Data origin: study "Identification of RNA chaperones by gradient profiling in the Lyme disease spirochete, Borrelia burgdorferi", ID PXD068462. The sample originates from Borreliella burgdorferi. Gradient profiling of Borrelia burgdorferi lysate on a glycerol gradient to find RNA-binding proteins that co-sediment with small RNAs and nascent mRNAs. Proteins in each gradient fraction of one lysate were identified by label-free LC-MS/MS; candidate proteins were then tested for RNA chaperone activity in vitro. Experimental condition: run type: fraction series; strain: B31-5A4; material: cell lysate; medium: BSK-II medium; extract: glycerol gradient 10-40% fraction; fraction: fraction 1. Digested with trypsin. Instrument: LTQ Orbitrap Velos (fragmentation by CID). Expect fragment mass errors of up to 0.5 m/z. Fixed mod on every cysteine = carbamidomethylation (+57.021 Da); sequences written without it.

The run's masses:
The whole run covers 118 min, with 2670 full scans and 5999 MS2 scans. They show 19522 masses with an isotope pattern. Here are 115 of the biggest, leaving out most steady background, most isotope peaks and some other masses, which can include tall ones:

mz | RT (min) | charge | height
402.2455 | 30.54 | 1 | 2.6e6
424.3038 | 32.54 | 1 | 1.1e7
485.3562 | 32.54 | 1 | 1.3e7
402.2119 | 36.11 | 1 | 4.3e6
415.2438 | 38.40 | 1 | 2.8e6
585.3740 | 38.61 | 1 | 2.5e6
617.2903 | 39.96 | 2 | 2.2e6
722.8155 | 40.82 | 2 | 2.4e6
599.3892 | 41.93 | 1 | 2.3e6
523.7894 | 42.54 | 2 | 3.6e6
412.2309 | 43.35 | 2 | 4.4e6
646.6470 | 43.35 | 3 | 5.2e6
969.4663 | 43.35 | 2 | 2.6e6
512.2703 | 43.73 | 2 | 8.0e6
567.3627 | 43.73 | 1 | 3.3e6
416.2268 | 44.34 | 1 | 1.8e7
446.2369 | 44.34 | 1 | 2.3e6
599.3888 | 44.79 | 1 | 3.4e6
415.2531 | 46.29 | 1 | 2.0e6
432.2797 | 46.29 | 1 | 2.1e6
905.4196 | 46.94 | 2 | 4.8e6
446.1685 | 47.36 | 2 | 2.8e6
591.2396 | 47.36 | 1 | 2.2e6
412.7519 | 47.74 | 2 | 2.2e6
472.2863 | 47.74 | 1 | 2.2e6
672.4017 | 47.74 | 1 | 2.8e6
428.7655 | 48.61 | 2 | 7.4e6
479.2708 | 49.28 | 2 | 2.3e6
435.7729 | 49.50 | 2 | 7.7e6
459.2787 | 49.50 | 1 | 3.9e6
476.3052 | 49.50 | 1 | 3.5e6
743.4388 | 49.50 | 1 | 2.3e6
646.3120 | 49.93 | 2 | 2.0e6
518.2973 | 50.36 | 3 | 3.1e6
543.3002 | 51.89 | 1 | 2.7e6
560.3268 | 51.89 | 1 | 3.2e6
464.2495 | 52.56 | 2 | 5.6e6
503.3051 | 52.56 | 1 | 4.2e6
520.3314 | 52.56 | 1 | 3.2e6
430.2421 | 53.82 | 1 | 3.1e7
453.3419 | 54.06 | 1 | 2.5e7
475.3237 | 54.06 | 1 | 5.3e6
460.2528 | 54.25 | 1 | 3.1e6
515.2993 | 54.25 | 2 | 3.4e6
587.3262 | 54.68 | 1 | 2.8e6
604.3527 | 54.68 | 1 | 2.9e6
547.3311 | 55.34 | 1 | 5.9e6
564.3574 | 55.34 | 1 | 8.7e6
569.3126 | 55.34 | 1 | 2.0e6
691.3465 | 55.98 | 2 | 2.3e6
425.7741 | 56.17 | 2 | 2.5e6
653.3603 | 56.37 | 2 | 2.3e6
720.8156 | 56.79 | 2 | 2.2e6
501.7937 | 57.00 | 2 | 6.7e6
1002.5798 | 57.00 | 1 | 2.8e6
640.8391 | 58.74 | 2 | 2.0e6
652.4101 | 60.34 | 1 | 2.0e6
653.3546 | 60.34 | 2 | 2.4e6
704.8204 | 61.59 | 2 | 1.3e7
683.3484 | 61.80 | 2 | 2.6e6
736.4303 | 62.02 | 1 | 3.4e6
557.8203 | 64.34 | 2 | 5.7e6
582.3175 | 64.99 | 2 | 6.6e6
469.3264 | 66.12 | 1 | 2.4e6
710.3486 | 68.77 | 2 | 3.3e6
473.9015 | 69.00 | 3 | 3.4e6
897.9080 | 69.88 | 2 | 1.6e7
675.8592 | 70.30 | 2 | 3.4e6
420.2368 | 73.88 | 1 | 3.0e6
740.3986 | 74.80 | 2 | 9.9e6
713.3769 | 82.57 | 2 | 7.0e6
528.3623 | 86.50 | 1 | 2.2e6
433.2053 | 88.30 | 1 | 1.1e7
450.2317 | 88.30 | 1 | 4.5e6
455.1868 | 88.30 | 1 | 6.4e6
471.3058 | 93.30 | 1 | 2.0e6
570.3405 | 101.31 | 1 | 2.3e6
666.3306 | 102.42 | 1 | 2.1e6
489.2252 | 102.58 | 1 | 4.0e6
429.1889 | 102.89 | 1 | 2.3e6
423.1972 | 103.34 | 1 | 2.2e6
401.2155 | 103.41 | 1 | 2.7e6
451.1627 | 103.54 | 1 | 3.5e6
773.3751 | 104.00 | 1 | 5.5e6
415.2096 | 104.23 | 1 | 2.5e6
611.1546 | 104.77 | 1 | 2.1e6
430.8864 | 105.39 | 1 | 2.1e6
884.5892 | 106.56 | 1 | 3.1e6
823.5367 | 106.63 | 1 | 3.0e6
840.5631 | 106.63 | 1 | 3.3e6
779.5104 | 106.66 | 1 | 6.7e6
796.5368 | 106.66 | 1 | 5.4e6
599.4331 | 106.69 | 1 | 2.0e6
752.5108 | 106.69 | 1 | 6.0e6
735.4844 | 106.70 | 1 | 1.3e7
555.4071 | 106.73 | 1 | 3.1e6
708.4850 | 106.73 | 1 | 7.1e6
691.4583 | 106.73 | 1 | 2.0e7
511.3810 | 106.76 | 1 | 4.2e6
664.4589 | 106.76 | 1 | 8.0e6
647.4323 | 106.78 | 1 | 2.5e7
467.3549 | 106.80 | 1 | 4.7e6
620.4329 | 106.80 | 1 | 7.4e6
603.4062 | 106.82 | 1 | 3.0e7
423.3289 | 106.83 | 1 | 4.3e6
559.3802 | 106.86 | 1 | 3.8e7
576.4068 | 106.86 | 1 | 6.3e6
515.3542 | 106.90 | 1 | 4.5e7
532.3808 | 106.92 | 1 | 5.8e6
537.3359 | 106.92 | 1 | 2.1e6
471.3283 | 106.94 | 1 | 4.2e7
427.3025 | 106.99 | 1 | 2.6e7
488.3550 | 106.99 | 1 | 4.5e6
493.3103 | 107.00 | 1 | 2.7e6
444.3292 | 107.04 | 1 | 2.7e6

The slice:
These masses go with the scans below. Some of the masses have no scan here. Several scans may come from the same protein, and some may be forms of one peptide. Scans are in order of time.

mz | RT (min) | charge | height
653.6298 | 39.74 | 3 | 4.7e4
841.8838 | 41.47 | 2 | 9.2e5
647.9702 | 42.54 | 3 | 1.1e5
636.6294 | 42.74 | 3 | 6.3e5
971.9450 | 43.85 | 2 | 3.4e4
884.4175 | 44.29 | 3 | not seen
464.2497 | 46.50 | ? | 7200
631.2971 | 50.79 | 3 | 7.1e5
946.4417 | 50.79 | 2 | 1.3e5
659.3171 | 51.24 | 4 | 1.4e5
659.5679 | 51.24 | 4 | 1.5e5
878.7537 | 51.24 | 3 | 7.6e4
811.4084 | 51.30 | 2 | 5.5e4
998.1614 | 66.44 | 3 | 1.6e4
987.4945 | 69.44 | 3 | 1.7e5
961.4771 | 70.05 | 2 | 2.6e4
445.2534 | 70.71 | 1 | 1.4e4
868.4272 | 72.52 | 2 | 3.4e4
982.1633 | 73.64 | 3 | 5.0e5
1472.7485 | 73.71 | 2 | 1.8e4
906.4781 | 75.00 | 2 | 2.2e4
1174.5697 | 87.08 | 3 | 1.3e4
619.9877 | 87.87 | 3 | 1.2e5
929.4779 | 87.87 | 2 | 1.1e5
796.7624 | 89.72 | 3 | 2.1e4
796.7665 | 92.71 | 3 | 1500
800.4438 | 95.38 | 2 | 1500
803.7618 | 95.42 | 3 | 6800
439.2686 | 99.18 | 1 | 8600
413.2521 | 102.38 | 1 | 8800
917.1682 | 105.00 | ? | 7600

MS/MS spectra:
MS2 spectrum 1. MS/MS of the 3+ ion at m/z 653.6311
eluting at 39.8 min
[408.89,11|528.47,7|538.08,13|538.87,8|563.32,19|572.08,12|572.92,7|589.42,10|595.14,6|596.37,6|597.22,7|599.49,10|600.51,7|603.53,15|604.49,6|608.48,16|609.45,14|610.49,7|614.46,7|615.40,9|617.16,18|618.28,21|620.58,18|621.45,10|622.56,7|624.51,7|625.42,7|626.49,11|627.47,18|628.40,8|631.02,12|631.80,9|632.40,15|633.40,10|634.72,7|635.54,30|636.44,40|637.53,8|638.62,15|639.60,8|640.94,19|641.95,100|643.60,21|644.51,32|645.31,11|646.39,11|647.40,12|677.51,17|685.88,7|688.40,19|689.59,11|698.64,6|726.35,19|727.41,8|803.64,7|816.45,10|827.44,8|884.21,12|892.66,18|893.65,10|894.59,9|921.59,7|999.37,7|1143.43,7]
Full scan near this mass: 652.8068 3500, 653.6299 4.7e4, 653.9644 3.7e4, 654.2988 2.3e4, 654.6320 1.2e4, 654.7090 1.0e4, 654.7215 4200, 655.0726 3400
Matched peaks:
563.32	y5
726.35	y6
827.44	y7
999.37	y9
1143.43	y11
636.44	y12++
685.88	y13++
589.42	b5
688.40	b6
816.45	b7
408.89	b7++
608.48	b12-H2O++
884.21	y8 or b17-H2O++
727.41	y6 isotope
Plausible peptides:
  M[+15.9949]KELAVQSGN[+0.9840]GTYSDADR, 0.98
Source protein: Flagellar filament 41 kDa core protein (fla, P11089)

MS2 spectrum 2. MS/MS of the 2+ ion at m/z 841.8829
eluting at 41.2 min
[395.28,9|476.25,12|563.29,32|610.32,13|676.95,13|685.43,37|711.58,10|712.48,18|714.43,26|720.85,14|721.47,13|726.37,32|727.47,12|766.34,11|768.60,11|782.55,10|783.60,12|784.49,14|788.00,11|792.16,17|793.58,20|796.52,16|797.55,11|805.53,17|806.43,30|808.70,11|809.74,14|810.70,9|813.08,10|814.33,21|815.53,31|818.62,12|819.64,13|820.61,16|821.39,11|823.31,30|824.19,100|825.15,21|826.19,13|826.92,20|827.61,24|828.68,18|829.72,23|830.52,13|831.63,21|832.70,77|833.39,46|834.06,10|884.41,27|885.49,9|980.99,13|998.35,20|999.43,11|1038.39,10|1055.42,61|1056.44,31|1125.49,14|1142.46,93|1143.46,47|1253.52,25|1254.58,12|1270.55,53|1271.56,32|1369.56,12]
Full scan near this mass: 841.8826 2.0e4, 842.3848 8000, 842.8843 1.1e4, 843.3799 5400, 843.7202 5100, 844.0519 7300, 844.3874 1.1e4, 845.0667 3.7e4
Matched peaks:
476.25	y4
563.29	y5
726.37	y6
884.41	y8
998.35	y9
1055.42	y10
1142.46	y11
1270.55	y12
1369.56	y13
720.85	y14++
685.43	b7
1125.49	y11-NH3
1253.52	y12-NH3
395.28	b4-H2O
610.32	b6-H2O
832.70	precursor-H2O++
727.47	y6 isotope
885.49	y8 isotope
999.43	y9 isotope
1056.44	y10 isotope
1143.46	y11 isotope
1254.58	y12-NH3 isotope
1271.56	y12 isotope
Plausible peptides:
  ELAVQSGNGTYSDADR, 0.99
Source protein: Flagellar filament 41 kDa core protein (fla, P11089)

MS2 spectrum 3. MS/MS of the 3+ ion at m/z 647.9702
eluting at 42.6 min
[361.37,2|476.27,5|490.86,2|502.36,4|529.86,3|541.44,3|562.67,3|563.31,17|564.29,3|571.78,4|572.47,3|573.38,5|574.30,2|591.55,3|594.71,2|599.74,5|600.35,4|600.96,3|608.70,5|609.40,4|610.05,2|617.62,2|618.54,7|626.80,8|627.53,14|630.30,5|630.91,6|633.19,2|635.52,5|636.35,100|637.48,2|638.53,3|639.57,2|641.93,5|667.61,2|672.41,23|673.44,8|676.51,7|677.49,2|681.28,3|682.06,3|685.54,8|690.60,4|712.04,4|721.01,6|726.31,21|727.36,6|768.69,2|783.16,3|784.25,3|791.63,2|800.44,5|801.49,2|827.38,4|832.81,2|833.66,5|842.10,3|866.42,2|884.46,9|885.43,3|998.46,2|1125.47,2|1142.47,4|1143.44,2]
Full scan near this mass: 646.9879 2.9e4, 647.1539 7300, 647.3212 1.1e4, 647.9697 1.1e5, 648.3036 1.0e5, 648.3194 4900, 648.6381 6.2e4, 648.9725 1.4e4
Relative to scan 2, the neutral mass is about 259.14 Da heavier. Recurring here: scan 2's y4, y5, y6, y8, y9, y11 and y14++.
Matched peaks:
476.27	y4
563.31	y5
726.31	y6
827.38	y7
884.46	y8
998.46	y9
1142.47	y11
571.78	y11++
685.54	y13++
721.01	y14++
842.10	y16++
502.36	b4
573.38	b5
672.41	b6
800.44	b7
529.86	b10++
627.53	y12-NH3++
564.29	y5 isotope
574.30	b5 isotope
673.44	b6 isotope
727.36	y6 isotope
801.49	b7 isotope
885.43	y8 isotope
1143.44	y11 isotope
Plausible peptides:
  MKELAVQSGNGTYSDADR, 0.99
Source protein: Flagellar filament 41 kDa core protein (fla, P11089)

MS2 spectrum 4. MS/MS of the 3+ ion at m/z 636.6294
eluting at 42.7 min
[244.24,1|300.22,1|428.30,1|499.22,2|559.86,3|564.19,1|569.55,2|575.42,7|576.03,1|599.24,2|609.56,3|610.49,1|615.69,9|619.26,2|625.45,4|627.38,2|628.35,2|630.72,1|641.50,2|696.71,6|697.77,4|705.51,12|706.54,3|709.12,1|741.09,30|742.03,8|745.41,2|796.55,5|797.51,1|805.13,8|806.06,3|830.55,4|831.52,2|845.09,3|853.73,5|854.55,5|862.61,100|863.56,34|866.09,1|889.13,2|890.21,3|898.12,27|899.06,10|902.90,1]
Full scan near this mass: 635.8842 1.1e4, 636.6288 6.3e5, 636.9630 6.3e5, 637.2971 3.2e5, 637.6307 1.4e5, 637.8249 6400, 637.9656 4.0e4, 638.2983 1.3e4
Matched peaks:
559.86	y9++
705.51	y11++
741.09	y12++
805.13	y13++
862.61	y14++
575.42	y14+++
898.12	y15++
627.38	b6
Plausible peptides:
  IADQAQYNQMHM[+15.9949]LSNK, 0.80
  IADQAQYNQM[+15.9949]HMLSNK, 0.20
Localization is not certain.
Source protein: Flagellar filament 41 kDa core protein (fla, P11089)

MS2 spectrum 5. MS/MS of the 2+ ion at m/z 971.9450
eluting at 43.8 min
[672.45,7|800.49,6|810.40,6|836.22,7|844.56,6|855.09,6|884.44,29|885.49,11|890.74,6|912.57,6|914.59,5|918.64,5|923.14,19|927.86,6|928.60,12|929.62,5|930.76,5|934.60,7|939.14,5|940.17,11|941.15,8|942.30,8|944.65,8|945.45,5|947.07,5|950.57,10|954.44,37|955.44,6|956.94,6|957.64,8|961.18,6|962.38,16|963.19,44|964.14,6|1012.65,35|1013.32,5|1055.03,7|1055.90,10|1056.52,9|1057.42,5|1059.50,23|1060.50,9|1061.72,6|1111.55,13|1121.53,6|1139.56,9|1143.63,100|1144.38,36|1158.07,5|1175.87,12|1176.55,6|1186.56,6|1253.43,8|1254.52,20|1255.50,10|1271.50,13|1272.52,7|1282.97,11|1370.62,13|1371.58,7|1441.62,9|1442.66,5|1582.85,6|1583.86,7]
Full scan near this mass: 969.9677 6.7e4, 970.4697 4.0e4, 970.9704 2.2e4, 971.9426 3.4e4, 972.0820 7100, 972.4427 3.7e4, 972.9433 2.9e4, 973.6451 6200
Relative to scan 3, this peptide measures about 0.99 Da heavier. Recurring here: that scan's b6, b7 and y8.
Matched peaks:
884.44	y8
1056.52	y10
1143.63	y11
1271.50	y12
1370.62	y13
1441.62	y14
672.45	b6
800.49	b7
944.65	b9
1059.50	b10
1582.85	b15
810.40	y7-NH3
1253.43	y12-H2O
1254.52	y12-NH3
963.19	precursor-H2O++
885.49	y8 isotope
945.45	b9 isotope
1057.42	y10 isotope
1060.50	b10 isotope
1255.50	y12-NH3 isotope
1272.52	y12 isotope
1371.58	y13 isotope
1442.66	y14 isotope
Plausible peptides:
  MKELAVQSGN[+0.9840]GTYSDADR, 0.85
Source protein: Flagellar filament 41 kDa core protein (fla, P11089)

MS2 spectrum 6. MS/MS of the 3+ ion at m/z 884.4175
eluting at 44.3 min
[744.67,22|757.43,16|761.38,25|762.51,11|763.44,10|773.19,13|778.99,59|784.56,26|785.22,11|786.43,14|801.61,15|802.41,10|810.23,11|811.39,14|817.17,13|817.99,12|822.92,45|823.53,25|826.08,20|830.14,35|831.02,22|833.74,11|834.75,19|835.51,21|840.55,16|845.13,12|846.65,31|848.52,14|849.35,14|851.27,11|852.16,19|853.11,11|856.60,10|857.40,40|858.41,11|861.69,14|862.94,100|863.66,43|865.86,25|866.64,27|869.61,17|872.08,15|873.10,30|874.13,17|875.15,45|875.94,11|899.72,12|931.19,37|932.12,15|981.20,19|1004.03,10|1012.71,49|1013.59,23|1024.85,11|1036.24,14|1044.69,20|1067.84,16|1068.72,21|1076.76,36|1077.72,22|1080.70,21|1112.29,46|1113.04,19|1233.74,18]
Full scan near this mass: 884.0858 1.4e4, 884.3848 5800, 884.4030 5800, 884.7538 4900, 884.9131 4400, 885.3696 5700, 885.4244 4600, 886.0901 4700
Matched peaks:
761.38	y7
931.19	y16++
1076.76	y18++
1112.29	y19++
762.51	y7 isotope
Plausible peptides:
  IADQAQYNQMHM[+15.9949]LSDKSASQNVR, 0.85
  IADQAQYNQM[+15.9949]HMLSDKSASQNVR, 0.15
Localization is not certain.
Source protein: Flagellar filament 41 kDa core protein (fla, P11089) (or a close relative)

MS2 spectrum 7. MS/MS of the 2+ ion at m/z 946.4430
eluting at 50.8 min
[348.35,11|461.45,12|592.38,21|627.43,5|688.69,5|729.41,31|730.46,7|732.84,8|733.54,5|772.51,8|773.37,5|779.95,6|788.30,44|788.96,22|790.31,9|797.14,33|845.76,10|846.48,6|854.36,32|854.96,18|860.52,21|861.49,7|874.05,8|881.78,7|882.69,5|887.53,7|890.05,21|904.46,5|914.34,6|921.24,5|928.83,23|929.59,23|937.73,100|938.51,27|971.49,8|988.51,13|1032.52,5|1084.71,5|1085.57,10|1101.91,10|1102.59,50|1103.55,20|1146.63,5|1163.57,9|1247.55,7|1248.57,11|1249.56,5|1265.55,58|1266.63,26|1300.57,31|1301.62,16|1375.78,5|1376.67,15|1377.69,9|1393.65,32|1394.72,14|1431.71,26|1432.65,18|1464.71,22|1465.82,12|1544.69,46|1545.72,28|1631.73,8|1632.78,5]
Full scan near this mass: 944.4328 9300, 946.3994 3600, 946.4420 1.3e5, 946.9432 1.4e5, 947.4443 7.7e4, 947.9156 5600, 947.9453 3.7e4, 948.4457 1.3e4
Matched peaks:
348.35	y3
461.45	y4
592.38	y5
729.41	y6
860.52	y7
988.51	y8
1102.59	y9
1265.55	y10
1393.65	y11
1464.71	y12
732.84	y12++
797.14	y13++
854.36	y14++
890.05	y15++
627.43	b6
790.31	b7
904.46	b8
1032.52	b9
1163.57	b10
1300.57	b11
1431.71	b12
1544.69	b13
1631.73	b14
971.49	y8-NH3
1085.57	y9-NH3
1247.55	y10-H2O
1248.57	y10-NH3
1375.78	y11-H2O
1376.67	y11-NH3
772.51	b7-H2O
887.53	b8-NH3
1146.63	b10-NH3
937.73	precursor-H2O++
730.46	y6 isotope
861.49	y7 isotope
1103.55	y9 isotope
1249.56	y10-NH3 isotope
1266.63	y10 isotope
1301.62	b11 isotope
1377.69	y11-NH3 isotope
1394.72	y11 isotope
1432.65	b12 isotope
1465.82	y12 isotope
1545.72	b13 isotope
1632.78	b14 isotope
Plausible peptides:
  IADQAQYNQMHMLSNK, 0.99
Source protein: Flagellar filament 41 kDa core protein (fla, P11089)

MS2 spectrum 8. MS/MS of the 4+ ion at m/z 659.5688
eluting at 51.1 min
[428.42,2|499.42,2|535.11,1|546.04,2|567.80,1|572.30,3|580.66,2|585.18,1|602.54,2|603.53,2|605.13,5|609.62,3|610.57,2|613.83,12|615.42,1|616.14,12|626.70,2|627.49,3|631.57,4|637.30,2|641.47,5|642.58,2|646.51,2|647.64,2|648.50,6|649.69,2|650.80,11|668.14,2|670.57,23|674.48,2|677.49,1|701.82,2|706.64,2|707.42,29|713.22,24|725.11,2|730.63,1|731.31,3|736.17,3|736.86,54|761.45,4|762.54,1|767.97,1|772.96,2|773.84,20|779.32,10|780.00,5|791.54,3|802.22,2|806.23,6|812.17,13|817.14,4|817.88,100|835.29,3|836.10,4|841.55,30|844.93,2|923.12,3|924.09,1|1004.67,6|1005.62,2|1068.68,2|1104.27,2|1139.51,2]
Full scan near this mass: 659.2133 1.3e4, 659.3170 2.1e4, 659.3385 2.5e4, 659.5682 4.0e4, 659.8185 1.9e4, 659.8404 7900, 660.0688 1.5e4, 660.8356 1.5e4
Matched peaks:
761.45	y7
602.54	y11++
736.86	y13++
923.12	y16++
1068.68	y18++
1104.27	y19++
779.32	y20+++
817.88	y21+++
841.55	y22+++
627.49	b6
650.80	b11++
707.42	b12-H2O++ or b19+++
762.54	y7 isotope
Plausible peptides:
  IADQAQYNQMHMLSNKSASQNVR selected as M+1, 0.85
  IADQAQYNQMHMLSDKSASQNVR, 0.05
The evidence is split between these peptides.
Source protein: Flagellar filament 41 kDa core protein (fla, P11089)

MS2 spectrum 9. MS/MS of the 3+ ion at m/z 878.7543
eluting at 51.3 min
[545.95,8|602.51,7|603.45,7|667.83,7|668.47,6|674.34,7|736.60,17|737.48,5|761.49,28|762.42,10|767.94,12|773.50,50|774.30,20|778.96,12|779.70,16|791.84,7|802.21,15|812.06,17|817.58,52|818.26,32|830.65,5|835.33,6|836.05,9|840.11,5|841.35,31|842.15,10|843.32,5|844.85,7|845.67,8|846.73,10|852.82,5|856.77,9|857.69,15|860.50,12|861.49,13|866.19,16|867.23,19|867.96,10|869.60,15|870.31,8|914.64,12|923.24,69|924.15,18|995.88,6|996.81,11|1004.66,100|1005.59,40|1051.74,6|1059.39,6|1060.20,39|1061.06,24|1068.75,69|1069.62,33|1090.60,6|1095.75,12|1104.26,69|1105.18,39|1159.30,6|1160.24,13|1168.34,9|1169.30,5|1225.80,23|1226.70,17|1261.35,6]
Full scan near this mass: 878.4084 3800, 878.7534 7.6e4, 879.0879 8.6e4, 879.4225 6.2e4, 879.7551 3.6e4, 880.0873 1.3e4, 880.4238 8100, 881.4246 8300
Against scan 7, the neutral mass is about 742.37 Da heavier. Moved by the same mass, divided by the ion's charge: scan 7's y3 to 1090.60 (y10 here), y12++ to 1104.26 (y19++ here), y13++ to 1168.34 (y20++ here), y14++ to 1225.80 (y21++ here), y15++ to 1261.35 (y22++ here).
Matched peaks:
674.34	y6
761.49	y7
1090.60	y10
545.95	y10++
602.51	y11++
667.83	y12++
802.21	y14++
866.19	y15++
923.24	y16++
1004.66	y17++
1068.75	y18++
1104.26	y19++
1168.34	y20++
1225.80	y21++
817.58	y21+++
1261.35	y22++
841.35	y22+++
1060.20	b19++
736.60	y13++ or y19+++
762.42	y7 isotope
Plausible peptides:
  IADQAQYNQMHMLSNKSASQNVR, 0.99
Source protein: Flagellar filament 41 kDa core protein (fla, P11089)

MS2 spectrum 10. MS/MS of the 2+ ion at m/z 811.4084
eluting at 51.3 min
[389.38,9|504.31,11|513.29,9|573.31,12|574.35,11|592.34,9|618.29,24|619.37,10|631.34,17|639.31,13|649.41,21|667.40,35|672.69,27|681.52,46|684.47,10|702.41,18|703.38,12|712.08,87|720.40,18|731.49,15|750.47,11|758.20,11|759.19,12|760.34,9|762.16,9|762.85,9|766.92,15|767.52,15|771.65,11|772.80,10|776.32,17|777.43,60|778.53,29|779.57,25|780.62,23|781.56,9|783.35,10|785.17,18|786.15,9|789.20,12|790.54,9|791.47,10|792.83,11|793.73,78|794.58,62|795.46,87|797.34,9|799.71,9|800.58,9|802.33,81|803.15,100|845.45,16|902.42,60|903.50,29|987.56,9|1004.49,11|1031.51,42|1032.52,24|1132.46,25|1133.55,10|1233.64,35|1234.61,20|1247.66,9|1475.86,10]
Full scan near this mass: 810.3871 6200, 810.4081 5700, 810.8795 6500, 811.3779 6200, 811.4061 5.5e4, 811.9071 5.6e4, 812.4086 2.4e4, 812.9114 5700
Matched peaks:
504.31	y4
618.29	y5
731.49	y6
845.45	y7
902.42	y8
1031.51	y9
1132.46	y10
1233.64	y11
681.52	y12++
720.40	b6
777.43	b7
1004.49	b9
1247.66	b11
1475.86	b13
573.31	b5-H2O
702.41	b6-H2O
987.56	b9-NH3
802.33	precursor-H2O++
619.37	y5 isotope
778.53	b7 isotope
903.50	y8 isotope
1032.52	y9 isotope
1133.55	y10 isotope
1234.61	y11 isotope
Plausible peptides:
  FIQTTEGNLNEVEK, 0.99
Source protein: Flagellar filament 41 kDa core protein (fla, P11089)

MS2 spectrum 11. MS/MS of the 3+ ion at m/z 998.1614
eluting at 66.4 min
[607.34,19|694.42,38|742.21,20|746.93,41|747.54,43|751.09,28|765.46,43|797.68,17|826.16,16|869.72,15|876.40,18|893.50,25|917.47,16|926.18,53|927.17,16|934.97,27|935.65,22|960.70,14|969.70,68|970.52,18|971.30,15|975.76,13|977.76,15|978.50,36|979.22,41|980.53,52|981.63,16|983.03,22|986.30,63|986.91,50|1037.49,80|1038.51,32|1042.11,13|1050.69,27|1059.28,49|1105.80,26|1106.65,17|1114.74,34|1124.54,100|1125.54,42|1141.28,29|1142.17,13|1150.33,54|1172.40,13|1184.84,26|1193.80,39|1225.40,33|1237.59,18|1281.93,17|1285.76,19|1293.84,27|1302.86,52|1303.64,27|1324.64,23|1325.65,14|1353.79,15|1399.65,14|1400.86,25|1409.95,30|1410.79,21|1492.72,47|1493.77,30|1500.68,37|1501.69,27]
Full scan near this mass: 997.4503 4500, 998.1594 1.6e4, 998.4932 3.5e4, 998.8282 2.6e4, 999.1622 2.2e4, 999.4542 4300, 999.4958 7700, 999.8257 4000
Matched peaks:
607.34	y4
694.42	y5
765.46	y6
893.50	y7
980.53	y8
1037.49	y9
1124.54	y10
1237.59	y11
1324.64	y12
1492.72	y14
746.93	y14++
797.68	y15++
1059.28	y20++
1225.40	y23++
1281.93	y24++
876.40	b8
1285.76	b12
1399.65	b13
1500.68	b14
751.09	b14++
934.97	b18++
978.50	b19++
1050.69	b21++
1114.74	b22++
1150.33	b23++
1193.80	b24++
1302.86	b25++
1409.95	b27++
826.16	b16-H2O++
1141.28	b23-H2O++
1293.84	b25-H2O++
1400.86	b27-H2O++
981.63	y8 isotope
1038.51	y9 isotope
1125.54	y10 isotope
1325.65	y12 isotope
1493.77	y14 isotope
1501.69	b14 isotope
Plausible peptides:
  TAEELGM[+15.9949]QPAKINTPASLSGSQASW[+31.9898]TLR, 0.85
Source protein: Flagellar filament 41 kDa core protein (fla, P11089)

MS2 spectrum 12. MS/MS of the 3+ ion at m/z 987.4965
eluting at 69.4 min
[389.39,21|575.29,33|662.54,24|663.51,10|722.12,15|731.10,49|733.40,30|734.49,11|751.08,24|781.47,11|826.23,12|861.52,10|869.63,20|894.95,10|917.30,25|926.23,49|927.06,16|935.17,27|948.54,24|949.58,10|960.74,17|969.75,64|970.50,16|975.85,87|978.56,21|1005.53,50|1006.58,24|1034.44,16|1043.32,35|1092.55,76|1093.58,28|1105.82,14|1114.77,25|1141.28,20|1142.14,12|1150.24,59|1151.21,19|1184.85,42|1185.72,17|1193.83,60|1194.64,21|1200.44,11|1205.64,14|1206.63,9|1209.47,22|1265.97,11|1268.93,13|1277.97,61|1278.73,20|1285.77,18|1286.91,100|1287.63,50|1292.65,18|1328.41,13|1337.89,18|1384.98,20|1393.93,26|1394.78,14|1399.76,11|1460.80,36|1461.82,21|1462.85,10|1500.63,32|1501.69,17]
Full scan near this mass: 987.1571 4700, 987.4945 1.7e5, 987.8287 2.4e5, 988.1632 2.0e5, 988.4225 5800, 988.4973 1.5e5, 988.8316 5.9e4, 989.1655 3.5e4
Against scan 11, this peptide measures about 31.99 Da lighter. Shared peaks include scan 11's b13, b14, b14++, b18++, b19++, b22++, b23++ and b24++. Moved by the same mass, divided by the ion's charge: scan 11's b25++ to 1286.91, b27++ to 1393.93, y4 to 575.29, y6 to 733.40, y7 to 861.52.
Matched peaks:
389.39	y3
575.29	y4
733.40	y6
861.52	y7
948.54	y8
1005.53	y9
1092.55	y10
1205.64	y11
1292.65	y12
1460.80	y14
731.10	y14++
781.47	y15++
894.95	y17++
1043.32	y20++
1209.47	y23++
1265.97	y24++
1285.77	b12
1399.76	b13
1500.63	b14
751.08	b14++
935.17	b18++
978.56	b19++
1114.77	b22++
1150.24	b23++
1193.83	b24++
1286.91	b25++
1393.93	b27++
869.63	b17-H2O++
926.23	b18-H2O++
1141.28	b23-H2O++
734.49	y6 isotope
949.58	y8 isotope
1006.58	y9 isotope
1093.58	y10 isotope
1206.63	y11 isotope
1461.82	y14 isotope
1501.69	b14 isotope
Plausible peptides:
  TAEELGM[+15.9949]QPAKINTPASLSGSQASWTLR, 0.99
Source protein: Flagellar filament 41 kDa core protein (fla, P11089)

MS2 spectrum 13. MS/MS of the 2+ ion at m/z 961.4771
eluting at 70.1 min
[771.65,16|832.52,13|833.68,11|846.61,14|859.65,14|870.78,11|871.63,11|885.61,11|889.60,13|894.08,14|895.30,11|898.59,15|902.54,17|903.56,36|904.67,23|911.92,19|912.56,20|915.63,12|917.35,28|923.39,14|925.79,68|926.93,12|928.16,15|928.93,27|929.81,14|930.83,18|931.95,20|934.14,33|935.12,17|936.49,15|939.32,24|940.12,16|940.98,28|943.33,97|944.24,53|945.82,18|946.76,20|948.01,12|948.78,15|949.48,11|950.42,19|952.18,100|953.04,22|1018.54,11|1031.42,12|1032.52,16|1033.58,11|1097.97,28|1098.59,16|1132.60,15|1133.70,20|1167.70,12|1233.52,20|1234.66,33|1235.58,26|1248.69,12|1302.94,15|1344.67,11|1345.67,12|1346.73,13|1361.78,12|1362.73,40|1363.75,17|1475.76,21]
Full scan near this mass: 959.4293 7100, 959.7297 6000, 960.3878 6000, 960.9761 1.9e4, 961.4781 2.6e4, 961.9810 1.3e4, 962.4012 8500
Matched peaks: none made
Plausible peptides: no reliable match

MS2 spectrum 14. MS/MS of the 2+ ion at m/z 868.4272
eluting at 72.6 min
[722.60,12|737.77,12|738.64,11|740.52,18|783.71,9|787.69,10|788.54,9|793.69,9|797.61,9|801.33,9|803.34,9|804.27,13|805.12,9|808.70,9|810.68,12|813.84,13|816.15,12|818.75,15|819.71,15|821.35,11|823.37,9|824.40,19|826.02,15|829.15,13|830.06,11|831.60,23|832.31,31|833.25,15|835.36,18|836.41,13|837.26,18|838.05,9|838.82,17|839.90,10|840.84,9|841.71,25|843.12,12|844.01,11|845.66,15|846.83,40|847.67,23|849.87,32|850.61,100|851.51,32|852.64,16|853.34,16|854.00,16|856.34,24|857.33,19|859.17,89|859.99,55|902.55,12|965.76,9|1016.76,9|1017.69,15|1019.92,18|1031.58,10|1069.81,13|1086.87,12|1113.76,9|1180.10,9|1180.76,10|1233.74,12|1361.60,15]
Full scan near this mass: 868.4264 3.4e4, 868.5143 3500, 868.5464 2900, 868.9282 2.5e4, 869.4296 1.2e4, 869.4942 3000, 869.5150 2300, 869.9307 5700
Against scan 10, the neutral mass is about 114.04 Da heavier. Shared peaks include scan 10's y8, y9 and y11.
Matched peaks:
902.55	y8
1031.58	y9
1233.74	y11
1361.60	y12 or b12
859.17	precursor-H2O++
Plausible peptides:
  NFIQTTEGNLNEVEK, 0.65
Source protein: Flagellar filament 41 kDa core protein (fla, P11089), if the peptide is right

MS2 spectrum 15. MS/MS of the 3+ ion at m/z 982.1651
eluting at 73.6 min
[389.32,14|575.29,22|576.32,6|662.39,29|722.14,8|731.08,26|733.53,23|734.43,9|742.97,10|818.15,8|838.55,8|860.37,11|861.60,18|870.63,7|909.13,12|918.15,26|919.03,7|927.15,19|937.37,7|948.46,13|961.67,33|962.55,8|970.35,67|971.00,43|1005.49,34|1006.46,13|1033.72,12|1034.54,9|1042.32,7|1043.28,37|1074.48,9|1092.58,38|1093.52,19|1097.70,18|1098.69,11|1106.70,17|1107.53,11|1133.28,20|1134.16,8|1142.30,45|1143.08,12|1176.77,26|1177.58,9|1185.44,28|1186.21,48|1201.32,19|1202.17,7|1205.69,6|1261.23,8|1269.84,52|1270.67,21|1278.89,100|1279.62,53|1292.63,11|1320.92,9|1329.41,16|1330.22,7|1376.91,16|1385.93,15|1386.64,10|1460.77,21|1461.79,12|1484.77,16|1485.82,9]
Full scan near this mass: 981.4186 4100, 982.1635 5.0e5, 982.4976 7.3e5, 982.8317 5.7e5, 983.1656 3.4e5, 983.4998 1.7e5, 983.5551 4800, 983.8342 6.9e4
Relative to scan 12, this peptide measures about 15.99 Da lighter. The peaks in common include scan 12's y8, y9, y10, y11, y12, y14, y14++ and y20++. Shifted by that mass, divided by the ion's charge: scan 12's b14 to 1484.77, b14++ to 742.97, b18++ to 927.15, b19++ to 970.35, b22++ to 1106.70.
Matched peaks:
389.32	y3
575.29	y4
662.39	y5
733.53	y6
948.46	y8
1005.49	y9
1092.58	y10
1205.69	y11
1292.63	y12
1460.77	y14
731.08	y14++
838.55	y16++
1043.28	y20++
1201.32	y23++
1386.64	y26++
860.37	b8
1484.77	b14
742.97	b14++
870.63	b17++
927.15	b18++
970.35	b19++
1106.70	b22++
1142.30	b23++
1185.44	b24++
1278.89	b25++
1329.41	b26++
1385.93	b27++
1074.48	y10-H2O
722.14	y14-H2O++
818.15	b16-H2O++
918.15	b18-H2O++
961.67	b19-H2O++
1033.72	b21-H2O++
1097.70	b22-H2O++
1133.28	b23-H2O++
1176.77	b24-H2O++
1376.91	b27-H2O++
861.60	y7 or b17-H2O++
1269.84	b12 or b25-H2O++
576.32	y4 isotope
734.43	y6 isotope
1006.46	y9 isotope
1093.52	y10 isotope
1461.79	y14 isotope
1485.82	b14 isotope
Plausible peptides:
  TAEELGMQPAKINTPASLSGSQASWTLR, 0.99
Source protein: Flagellar filament 41 kDa core protein (fla, P11089)

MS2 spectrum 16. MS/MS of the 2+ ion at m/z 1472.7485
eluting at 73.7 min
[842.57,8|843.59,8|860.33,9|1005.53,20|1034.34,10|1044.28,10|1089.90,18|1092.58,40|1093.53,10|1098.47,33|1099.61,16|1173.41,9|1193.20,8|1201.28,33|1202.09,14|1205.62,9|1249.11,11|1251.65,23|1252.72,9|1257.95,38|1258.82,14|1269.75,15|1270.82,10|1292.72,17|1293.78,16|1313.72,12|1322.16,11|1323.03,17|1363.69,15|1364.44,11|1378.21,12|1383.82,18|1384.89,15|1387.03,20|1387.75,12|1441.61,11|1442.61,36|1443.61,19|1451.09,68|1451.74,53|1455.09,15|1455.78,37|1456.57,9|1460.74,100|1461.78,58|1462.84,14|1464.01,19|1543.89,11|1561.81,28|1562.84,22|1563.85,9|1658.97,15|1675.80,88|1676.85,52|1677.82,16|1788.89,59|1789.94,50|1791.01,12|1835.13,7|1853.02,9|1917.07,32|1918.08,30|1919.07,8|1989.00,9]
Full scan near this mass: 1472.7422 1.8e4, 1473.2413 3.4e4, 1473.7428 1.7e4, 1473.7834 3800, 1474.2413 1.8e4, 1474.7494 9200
Same neutral mass as scan 15, in a different charge state and at about the same time. Shared peaks include that scan's b8, y9, y10, y11, y12, y14 and y23++.
Matched peaks:
1005.53	y9
1092.58	y10
1205.62	y11
1292.72	y12
1363.69	y13
1460.74	y14
1561.81	y15
1675.80	y16
1788.89	y17
1917.07	y18
1201.28	y23++
1257.95	y24++
1322.16	y25++
860.33	b8
1269.75	b12
1383.82	b13
1853.02	b18
842.57	b8-H2O
1251.65	b12-H2O
1835.13	b18-H2O
1464.01	precursor-H2O++
1093.53	y10 isotope
1270.82	b12 isotope
1293.78	y12 isotope
1384.89	b13 isotope
1461.78	y14 isotope
1562.84	y15 isotope
1676.85	y16 isotope
1789.94	y17 isotope
1918.08	y18 isotope
Plausible peptides:
  TAEELGMQPAKINTPASLSGSQASWTLR, 0.99
Source protein: Flagellar filament 41 kDa core protein (fla, P11089)

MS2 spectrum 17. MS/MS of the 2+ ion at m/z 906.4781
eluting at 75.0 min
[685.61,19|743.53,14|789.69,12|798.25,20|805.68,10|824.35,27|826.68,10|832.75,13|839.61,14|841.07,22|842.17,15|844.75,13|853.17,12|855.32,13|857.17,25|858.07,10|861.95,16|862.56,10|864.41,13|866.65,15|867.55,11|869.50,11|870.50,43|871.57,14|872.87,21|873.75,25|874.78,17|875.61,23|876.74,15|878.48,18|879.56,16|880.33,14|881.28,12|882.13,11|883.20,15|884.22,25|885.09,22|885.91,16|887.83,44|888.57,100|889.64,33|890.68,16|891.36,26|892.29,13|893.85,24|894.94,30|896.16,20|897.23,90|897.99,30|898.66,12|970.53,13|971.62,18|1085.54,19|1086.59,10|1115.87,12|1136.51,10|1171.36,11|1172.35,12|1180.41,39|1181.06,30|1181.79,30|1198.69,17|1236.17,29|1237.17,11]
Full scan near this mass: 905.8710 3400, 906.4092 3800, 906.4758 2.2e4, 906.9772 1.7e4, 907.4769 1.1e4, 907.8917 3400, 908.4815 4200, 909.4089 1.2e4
Matched peaks:
743.53	y6
971.62	y8
1085.54	y9
1198.69	y10
970.53	b9
897.23	precursor-H2O++
1086.59	y9 isotope
Plausible peptides:
  [-17.0265]-QTTEGNLNEVEKVLVR, 0.90
Source protein: Flagellar filament 41 kDa core protein (fla, P11089)

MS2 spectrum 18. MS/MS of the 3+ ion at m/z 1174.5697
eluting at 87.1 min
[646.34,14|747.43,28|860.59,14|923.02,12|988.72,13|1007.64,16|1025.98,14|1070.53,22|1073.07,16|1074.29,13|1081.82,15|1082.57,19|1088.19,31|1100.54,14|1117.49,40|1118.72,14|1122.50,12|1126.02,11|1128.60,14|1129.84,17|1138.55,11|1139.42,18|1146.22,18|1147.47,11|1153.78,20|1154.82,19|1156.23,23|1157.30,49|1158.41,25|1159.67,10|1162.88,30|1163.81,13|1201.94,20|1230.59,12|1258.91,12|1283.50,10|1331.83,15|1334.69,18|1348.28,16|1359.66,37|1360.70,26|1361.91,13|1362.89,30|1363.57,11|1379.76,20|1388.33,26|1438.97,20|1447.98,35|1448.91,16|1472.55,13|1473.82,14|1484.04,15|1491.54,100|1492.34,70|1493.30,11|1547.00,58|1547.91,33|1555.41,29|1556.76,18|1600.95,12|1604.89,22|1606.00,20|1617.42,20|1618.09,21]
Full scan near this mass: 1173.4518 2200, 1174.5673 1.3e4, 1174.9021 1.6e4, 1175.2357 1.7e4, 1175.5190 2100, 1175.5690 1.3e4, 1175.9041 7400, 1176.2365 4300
Matched peaks:
646.34	y5
747.43	y6
860.59	y7
1117.49	y9
1230.59	y10
1359.66	y11
1472.55	y12
1600.95	y13
1007.64	y17++
1201.94	y21++
1283.50	y22++
1447.98	y26++
1491.54	y27++
1555.41	y28++
1604.89	y29++
1331.83	b25++
1388.33	b26++
1617.42	b30++
1100.54	y19++ or y9-NH3
1438.97	b27++ or y26-H2O++
1360.70	y11 isotope
Plausible peptides:
  ELAVQSGNGTYSDADRGSIQIEIEQLTDEINR, 0.99
Source protein: Flagellar filament 41 kDa core protein (fla, P11089)

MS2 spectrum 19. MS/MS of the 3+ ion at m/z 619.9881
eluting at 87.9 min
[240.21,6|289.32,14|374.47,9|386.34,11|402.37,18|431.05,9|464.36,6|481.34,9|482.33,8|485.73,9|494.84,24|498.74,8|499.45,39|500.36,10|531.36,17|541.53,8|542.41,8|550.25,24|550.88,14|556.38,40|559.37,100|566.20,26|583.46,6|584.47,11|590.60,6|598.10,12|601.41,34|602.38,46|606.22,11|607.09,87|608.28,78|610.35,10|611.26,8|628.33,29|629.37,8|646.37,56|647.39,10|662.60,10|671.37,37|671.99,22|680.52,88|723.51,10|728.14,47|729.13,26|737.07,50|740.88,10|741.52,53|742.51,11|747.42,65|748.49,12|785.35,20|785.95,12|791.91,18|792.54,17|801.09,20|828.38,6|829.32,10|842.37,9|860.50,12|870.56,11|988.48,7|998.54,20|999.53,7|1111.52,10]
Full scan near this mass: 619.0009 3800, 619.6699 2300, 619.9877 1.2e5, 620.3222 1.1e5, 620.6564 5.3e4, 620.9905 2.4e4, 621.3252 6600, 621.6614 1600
Against scan 18, the neutral mass is about 1663.74 Da lighter. The peaks in common include that scan's y5, y6 and y7. Moved by the same mass, divided by the ion's charge: scan 18's b26++ to 556.38 (b10++ here), b30++ to 785.35 (b14++ here).
Matched peaks:
289.32	y2
402.37	y3
531.36	y4
646.37	y5
747.42	y6
374.47	y6++
860.50	y7
988.48	y8
494.84	y8++
559.37	y9++
680.52	y11++
737.07	y12++
801.09	y13++
386.34	b4
499.45	b5
628.33	b6
741.52	b7
870.56	b8
998.54	b9
1111.52	b10
556.38	b10++
607.09	b11++
785.35	b14++
240.21	b3-H2O
481.34	b5-H2O
610.35	b6-H2O
723.51	b7-H2O
598.10	b11-H2O++
500.36	b5 isotope
647.39	y5 isotope
742.51	b7 isotope
748.49	y6 isotope
999.53	b9 isotope
Plausible peptides:
  GSIQIEIEQLTDEINR, 0.99
Source protein: Flagellar filament 41 kDa core protein (fla, P11089)

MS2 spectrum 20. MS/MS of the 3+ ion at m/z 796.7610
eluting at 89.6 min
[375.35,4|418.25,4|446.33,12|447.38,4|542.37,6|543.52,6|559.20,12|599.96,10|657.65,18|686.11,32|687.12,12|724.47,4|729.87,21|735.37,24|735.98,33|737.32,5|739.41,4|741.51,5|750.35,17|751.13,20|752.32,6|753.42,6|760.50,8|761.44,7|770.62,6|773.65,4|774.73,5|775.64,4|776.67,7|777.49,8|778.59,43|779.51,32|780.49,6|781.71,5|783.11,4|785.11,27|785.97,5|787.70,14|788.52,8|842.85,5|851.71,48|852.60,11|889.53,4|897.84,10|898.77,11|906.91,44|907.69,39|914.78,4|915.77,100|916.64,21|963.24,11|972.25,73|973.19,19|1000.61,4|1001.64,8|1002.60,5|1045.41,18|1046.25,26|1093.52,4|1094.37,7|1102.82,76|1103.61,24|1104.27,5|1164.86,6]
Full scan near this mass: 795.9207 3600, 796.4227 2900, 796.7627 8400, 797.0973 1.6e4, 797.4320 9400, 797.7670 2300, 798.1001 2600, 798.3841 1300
Matched peaks:
599.96	y10++
657.65	y11++
686.11	y12++
750.35	y13++
851.71	y15++
915.77	y16++
972.25	y17++
1045.41	y18++
1102.82	y19++
735.37	y19+++
446.33	b4
559.20	b5
889.53	b8
447.38	b4 isotope
Plausible peptides:
  AINFIQTTEGN[+0.9840]LNEVEKVLVR, 0.80
  AINFIQTTEGNLN[+0.9840]EVEKVLVR, 0.15
Localization is not certain.
Source protein: Flagellar filament 41 kDa core protein (fla, P11089)

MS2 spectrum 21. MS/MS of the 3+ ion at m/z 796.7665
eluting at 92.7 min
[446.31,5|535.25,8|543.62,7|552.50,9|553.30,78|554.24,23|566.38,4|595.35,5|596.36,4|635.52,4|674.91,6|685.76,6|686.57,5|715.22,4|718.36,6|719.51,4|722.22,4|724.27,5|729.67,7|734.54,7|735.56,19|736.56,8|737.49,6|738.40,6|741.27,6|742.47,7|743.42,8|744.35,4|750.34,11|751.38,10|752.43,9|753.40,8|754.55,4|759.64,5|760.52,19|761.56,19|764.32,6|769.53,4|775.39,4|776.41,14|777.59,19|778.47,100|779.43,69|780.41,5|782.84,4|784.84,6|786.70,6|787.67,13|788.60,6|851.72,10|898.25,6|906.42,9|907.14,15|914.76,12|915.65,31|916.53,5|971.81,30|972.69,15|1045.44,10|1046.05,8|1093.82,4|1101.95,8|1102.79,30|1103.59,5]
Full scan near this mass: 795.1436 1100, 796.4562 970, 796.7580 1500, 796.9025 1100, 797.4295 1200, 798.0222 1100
Matched peaks:
743.42	y6
750.34	y13++
851.72	y15++
915.65	y16++
1045.44	y18++
1102.79	y19++
735.56	y19+++
446.31	b4
760.52	a7
971.81	y8 or y17++
744.35	y6 isotope
Plausible peptides:
  AINFIQTTEGNLN[+0.9840]EVEKVLVR, 0.50
  AINFIQTTEGN[+0.9840]LNEVEKVLVR, 0.20
Localization is not certain.
Source protein: Flagellar filament 41 kDa core protein (fla, P11089), if the peptide is right

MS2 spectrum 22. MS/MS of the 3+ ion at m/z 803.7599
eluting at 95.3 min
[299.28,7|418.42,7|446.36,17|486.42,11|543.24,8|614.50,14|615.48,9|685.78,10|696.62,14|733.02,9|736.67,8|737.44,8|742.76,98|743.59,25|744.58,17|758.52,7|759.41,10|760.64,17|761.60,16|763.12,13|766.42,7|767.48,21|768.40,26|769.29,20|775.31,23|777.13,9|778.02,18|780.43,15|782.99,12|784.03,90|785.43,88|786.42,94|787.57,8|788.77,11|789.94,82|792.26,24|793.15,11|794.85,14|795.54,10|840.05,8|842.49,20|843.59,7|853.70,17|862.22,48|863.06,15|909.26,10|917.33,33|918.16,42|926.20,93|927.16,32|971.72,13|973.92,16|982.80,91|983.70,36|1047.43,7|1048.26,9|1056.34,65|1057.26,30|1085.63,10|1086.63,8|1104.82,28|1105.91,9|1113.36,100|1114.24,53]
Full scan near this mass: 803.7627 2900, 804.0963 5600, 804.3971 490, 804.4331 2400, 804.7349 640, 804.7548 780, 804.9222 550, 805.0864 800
Matched peaks:
486.42	y4
614.50	y5
842.49	y7
971.72	y8
1085.63	y9
543.24	y9++
685.78	y12++
862.22	y15++
926.20	y16++
982.80	y17++
1056.34	y18++
1113.36	y19++
742.76	y19+++
780.43	y20+++
299.28	b3
446.36	b4
843.59	y7 isotope
1086.63	y9 isotope
Plausible peptides:
  AINFIQTTEGNLNEVEKVLVR and a sodium ion in place of a proton (+21.982 Da), position not fixed by the fragments, 0.90
Source protein: Flagellar filament 41 kDa core protein (fla, P11089)

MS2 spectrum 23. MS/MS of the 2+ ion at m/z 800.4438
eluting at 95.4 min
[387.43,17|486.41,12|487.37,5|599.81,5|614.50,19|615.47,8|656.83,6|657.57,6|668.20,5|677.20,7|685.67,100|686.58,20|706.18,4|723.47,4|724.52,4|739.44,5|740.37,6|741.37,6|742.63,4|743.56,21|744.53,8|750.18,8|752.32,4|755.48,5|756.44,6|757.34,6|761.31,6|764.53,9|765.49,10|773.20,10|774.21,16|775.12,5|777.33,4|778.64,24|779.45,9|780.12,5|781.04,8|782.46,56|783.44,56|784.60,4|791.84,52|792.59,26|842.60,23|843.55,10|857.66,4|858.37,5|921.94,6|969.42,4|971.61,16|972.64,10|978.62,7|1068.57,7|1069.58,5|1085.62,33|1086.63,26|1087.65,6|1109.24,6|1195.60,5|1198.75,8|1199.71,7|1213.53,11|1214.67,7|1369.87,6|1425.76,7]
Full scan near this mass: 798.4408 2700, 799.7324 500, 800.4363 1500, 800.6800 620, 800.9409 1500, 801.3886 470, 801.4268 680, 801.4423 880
Against scan 17, the neutral mass is about 212.07 Da lighter. The peaks in common include that scan's y6, y8, y9 and y10.
Matched peaks:
387.43	y3
486.41	y4
614.50	y5
743.56	y6
842.60	y7
971.61	y8
1085.62	y9
1198.75	y10
1369.87	y12
685.67	y12++
750.18	y13++
1213.53	b11
1425.76	b13
1068.57	y9-NH3
740.37	b7-H2O
741.37	b7-NH3
969.42	b9-NH3
1195.60	b11-H2O
791.84	precursor-H2O++
615.47	y5 isotope
744.53	y6 isotope
843.55	y7 isotope
972.64	y8 isotope
1069.58	y9-NH3 isotope
1086.63	y9 isotope
1199.71	y10 isotope
1214.67	b11 isotope
Plausible peptides:
  TEGNLNEVEKVLVR, 0.99
Source protein: Flagellar filament 41 kDa core protein (fla, P11089)

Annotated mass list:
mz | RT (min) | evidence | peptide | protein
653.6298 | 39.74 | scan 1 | M[+15.9949]KELAVQSGN[+0.9840]GTYSDADR | fla
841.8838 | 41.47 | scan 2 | ELAVQSGNGTYSDADR | fla
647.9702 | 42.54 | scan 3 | MKELAVQSGNGTYSDADR | fla
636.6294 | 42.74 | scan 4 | IADQAQYNQMHM[+15.9949]LSNK (site uncertain) | fla
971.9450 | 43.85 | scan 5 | MKELAVQSGN[+0.9840]GTYSDADR | fla
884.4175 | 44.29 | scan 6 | IADQAQYNQMHM[+15.9949]LSDKSASQNVR (site uncertain) | fla (or a close relative)
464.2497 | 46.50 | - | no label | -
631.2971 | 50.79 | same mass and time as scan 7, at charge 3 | IADQAQYNQMHMLSNK | fla
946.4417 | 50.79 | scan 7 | IADQAQYNQMHMLSNK | fla
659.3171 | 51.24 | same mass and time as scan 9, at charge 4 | IADQAQYNQMHMLSNKSASQNVR | fla
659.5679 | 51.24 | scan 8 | IADQAQYNQMHMLSNKSASQNVR selected as M+1 | fla
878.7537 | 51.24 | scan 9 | IADQAQYNQMHMLSNKSASQNVR | fla
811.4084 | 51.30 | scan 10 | FIQTTEGNLNEVEK | fla
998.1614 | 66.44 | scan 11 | TAEELGM[+15.9949]QPAKINTPASLSGSQASW[+31.9898]TLR | fla
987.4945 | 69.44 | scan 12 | TAEELGM[+15.9949]QPAKINTPASLSGSQASWTLR | fla
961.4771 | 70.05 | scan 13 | no label | -
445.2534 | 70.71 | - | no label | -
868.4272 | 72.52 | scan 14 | NFIQTTEGNLNEVEK (uncertain) | fla, if the peptide is right
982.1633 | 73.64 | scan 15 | TAEELGMQPAKINTPASLSGSQASWTLR | fla
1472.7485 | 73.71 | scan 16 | TAEELGMQPAKINTPASLSGSQASWTLR | fla
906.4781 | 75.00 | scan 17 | [-17.0265]-QTTEGNLNEVEKVLVR | fla
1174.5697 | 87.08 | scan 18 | ELAVQSGNGTYSDADRGSIQIEIEQLTDEINR | fla
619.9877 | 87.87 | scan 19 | GSIQIEIEQLTDEINR | fla
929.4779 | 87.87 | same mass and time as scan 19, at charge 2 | GSIQIEIEQLTDEINR | fla
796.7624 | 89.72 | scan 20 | AINFIQTTEGN[+0.9840]LNEVEKVLVR (site uncertain) | fla
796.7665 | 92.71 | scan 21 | AINFIQTTEGNLN[+0.9840]EVEKVLVR (only a guess) | fla, if the peptide is right
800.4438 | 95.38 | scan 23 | TEGNLNEVEKVLVR | fla
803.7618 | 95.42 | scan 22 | AINFIQTTEGNLNEVEKVLVR + a sodium ion in place of a proton (+21.982 Da) (site open) | fla
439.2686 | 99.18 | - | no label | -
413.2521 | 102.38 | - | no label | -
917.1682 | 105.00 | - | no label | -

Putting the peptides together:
- Scans 1, 2, 3, 4, 5, 6, 7, 8, 9, 10, 11, 12, 15, 16, 17, 18, 19, 20, 22 and 23: 12 peptides of Flagellar filament 41 kDa core protein (fla, P11089). These scans cover residues 69-174 of its 336 residues. 1 of the peptides could also come from a close relative. Scans 14 and 21 may belong here too.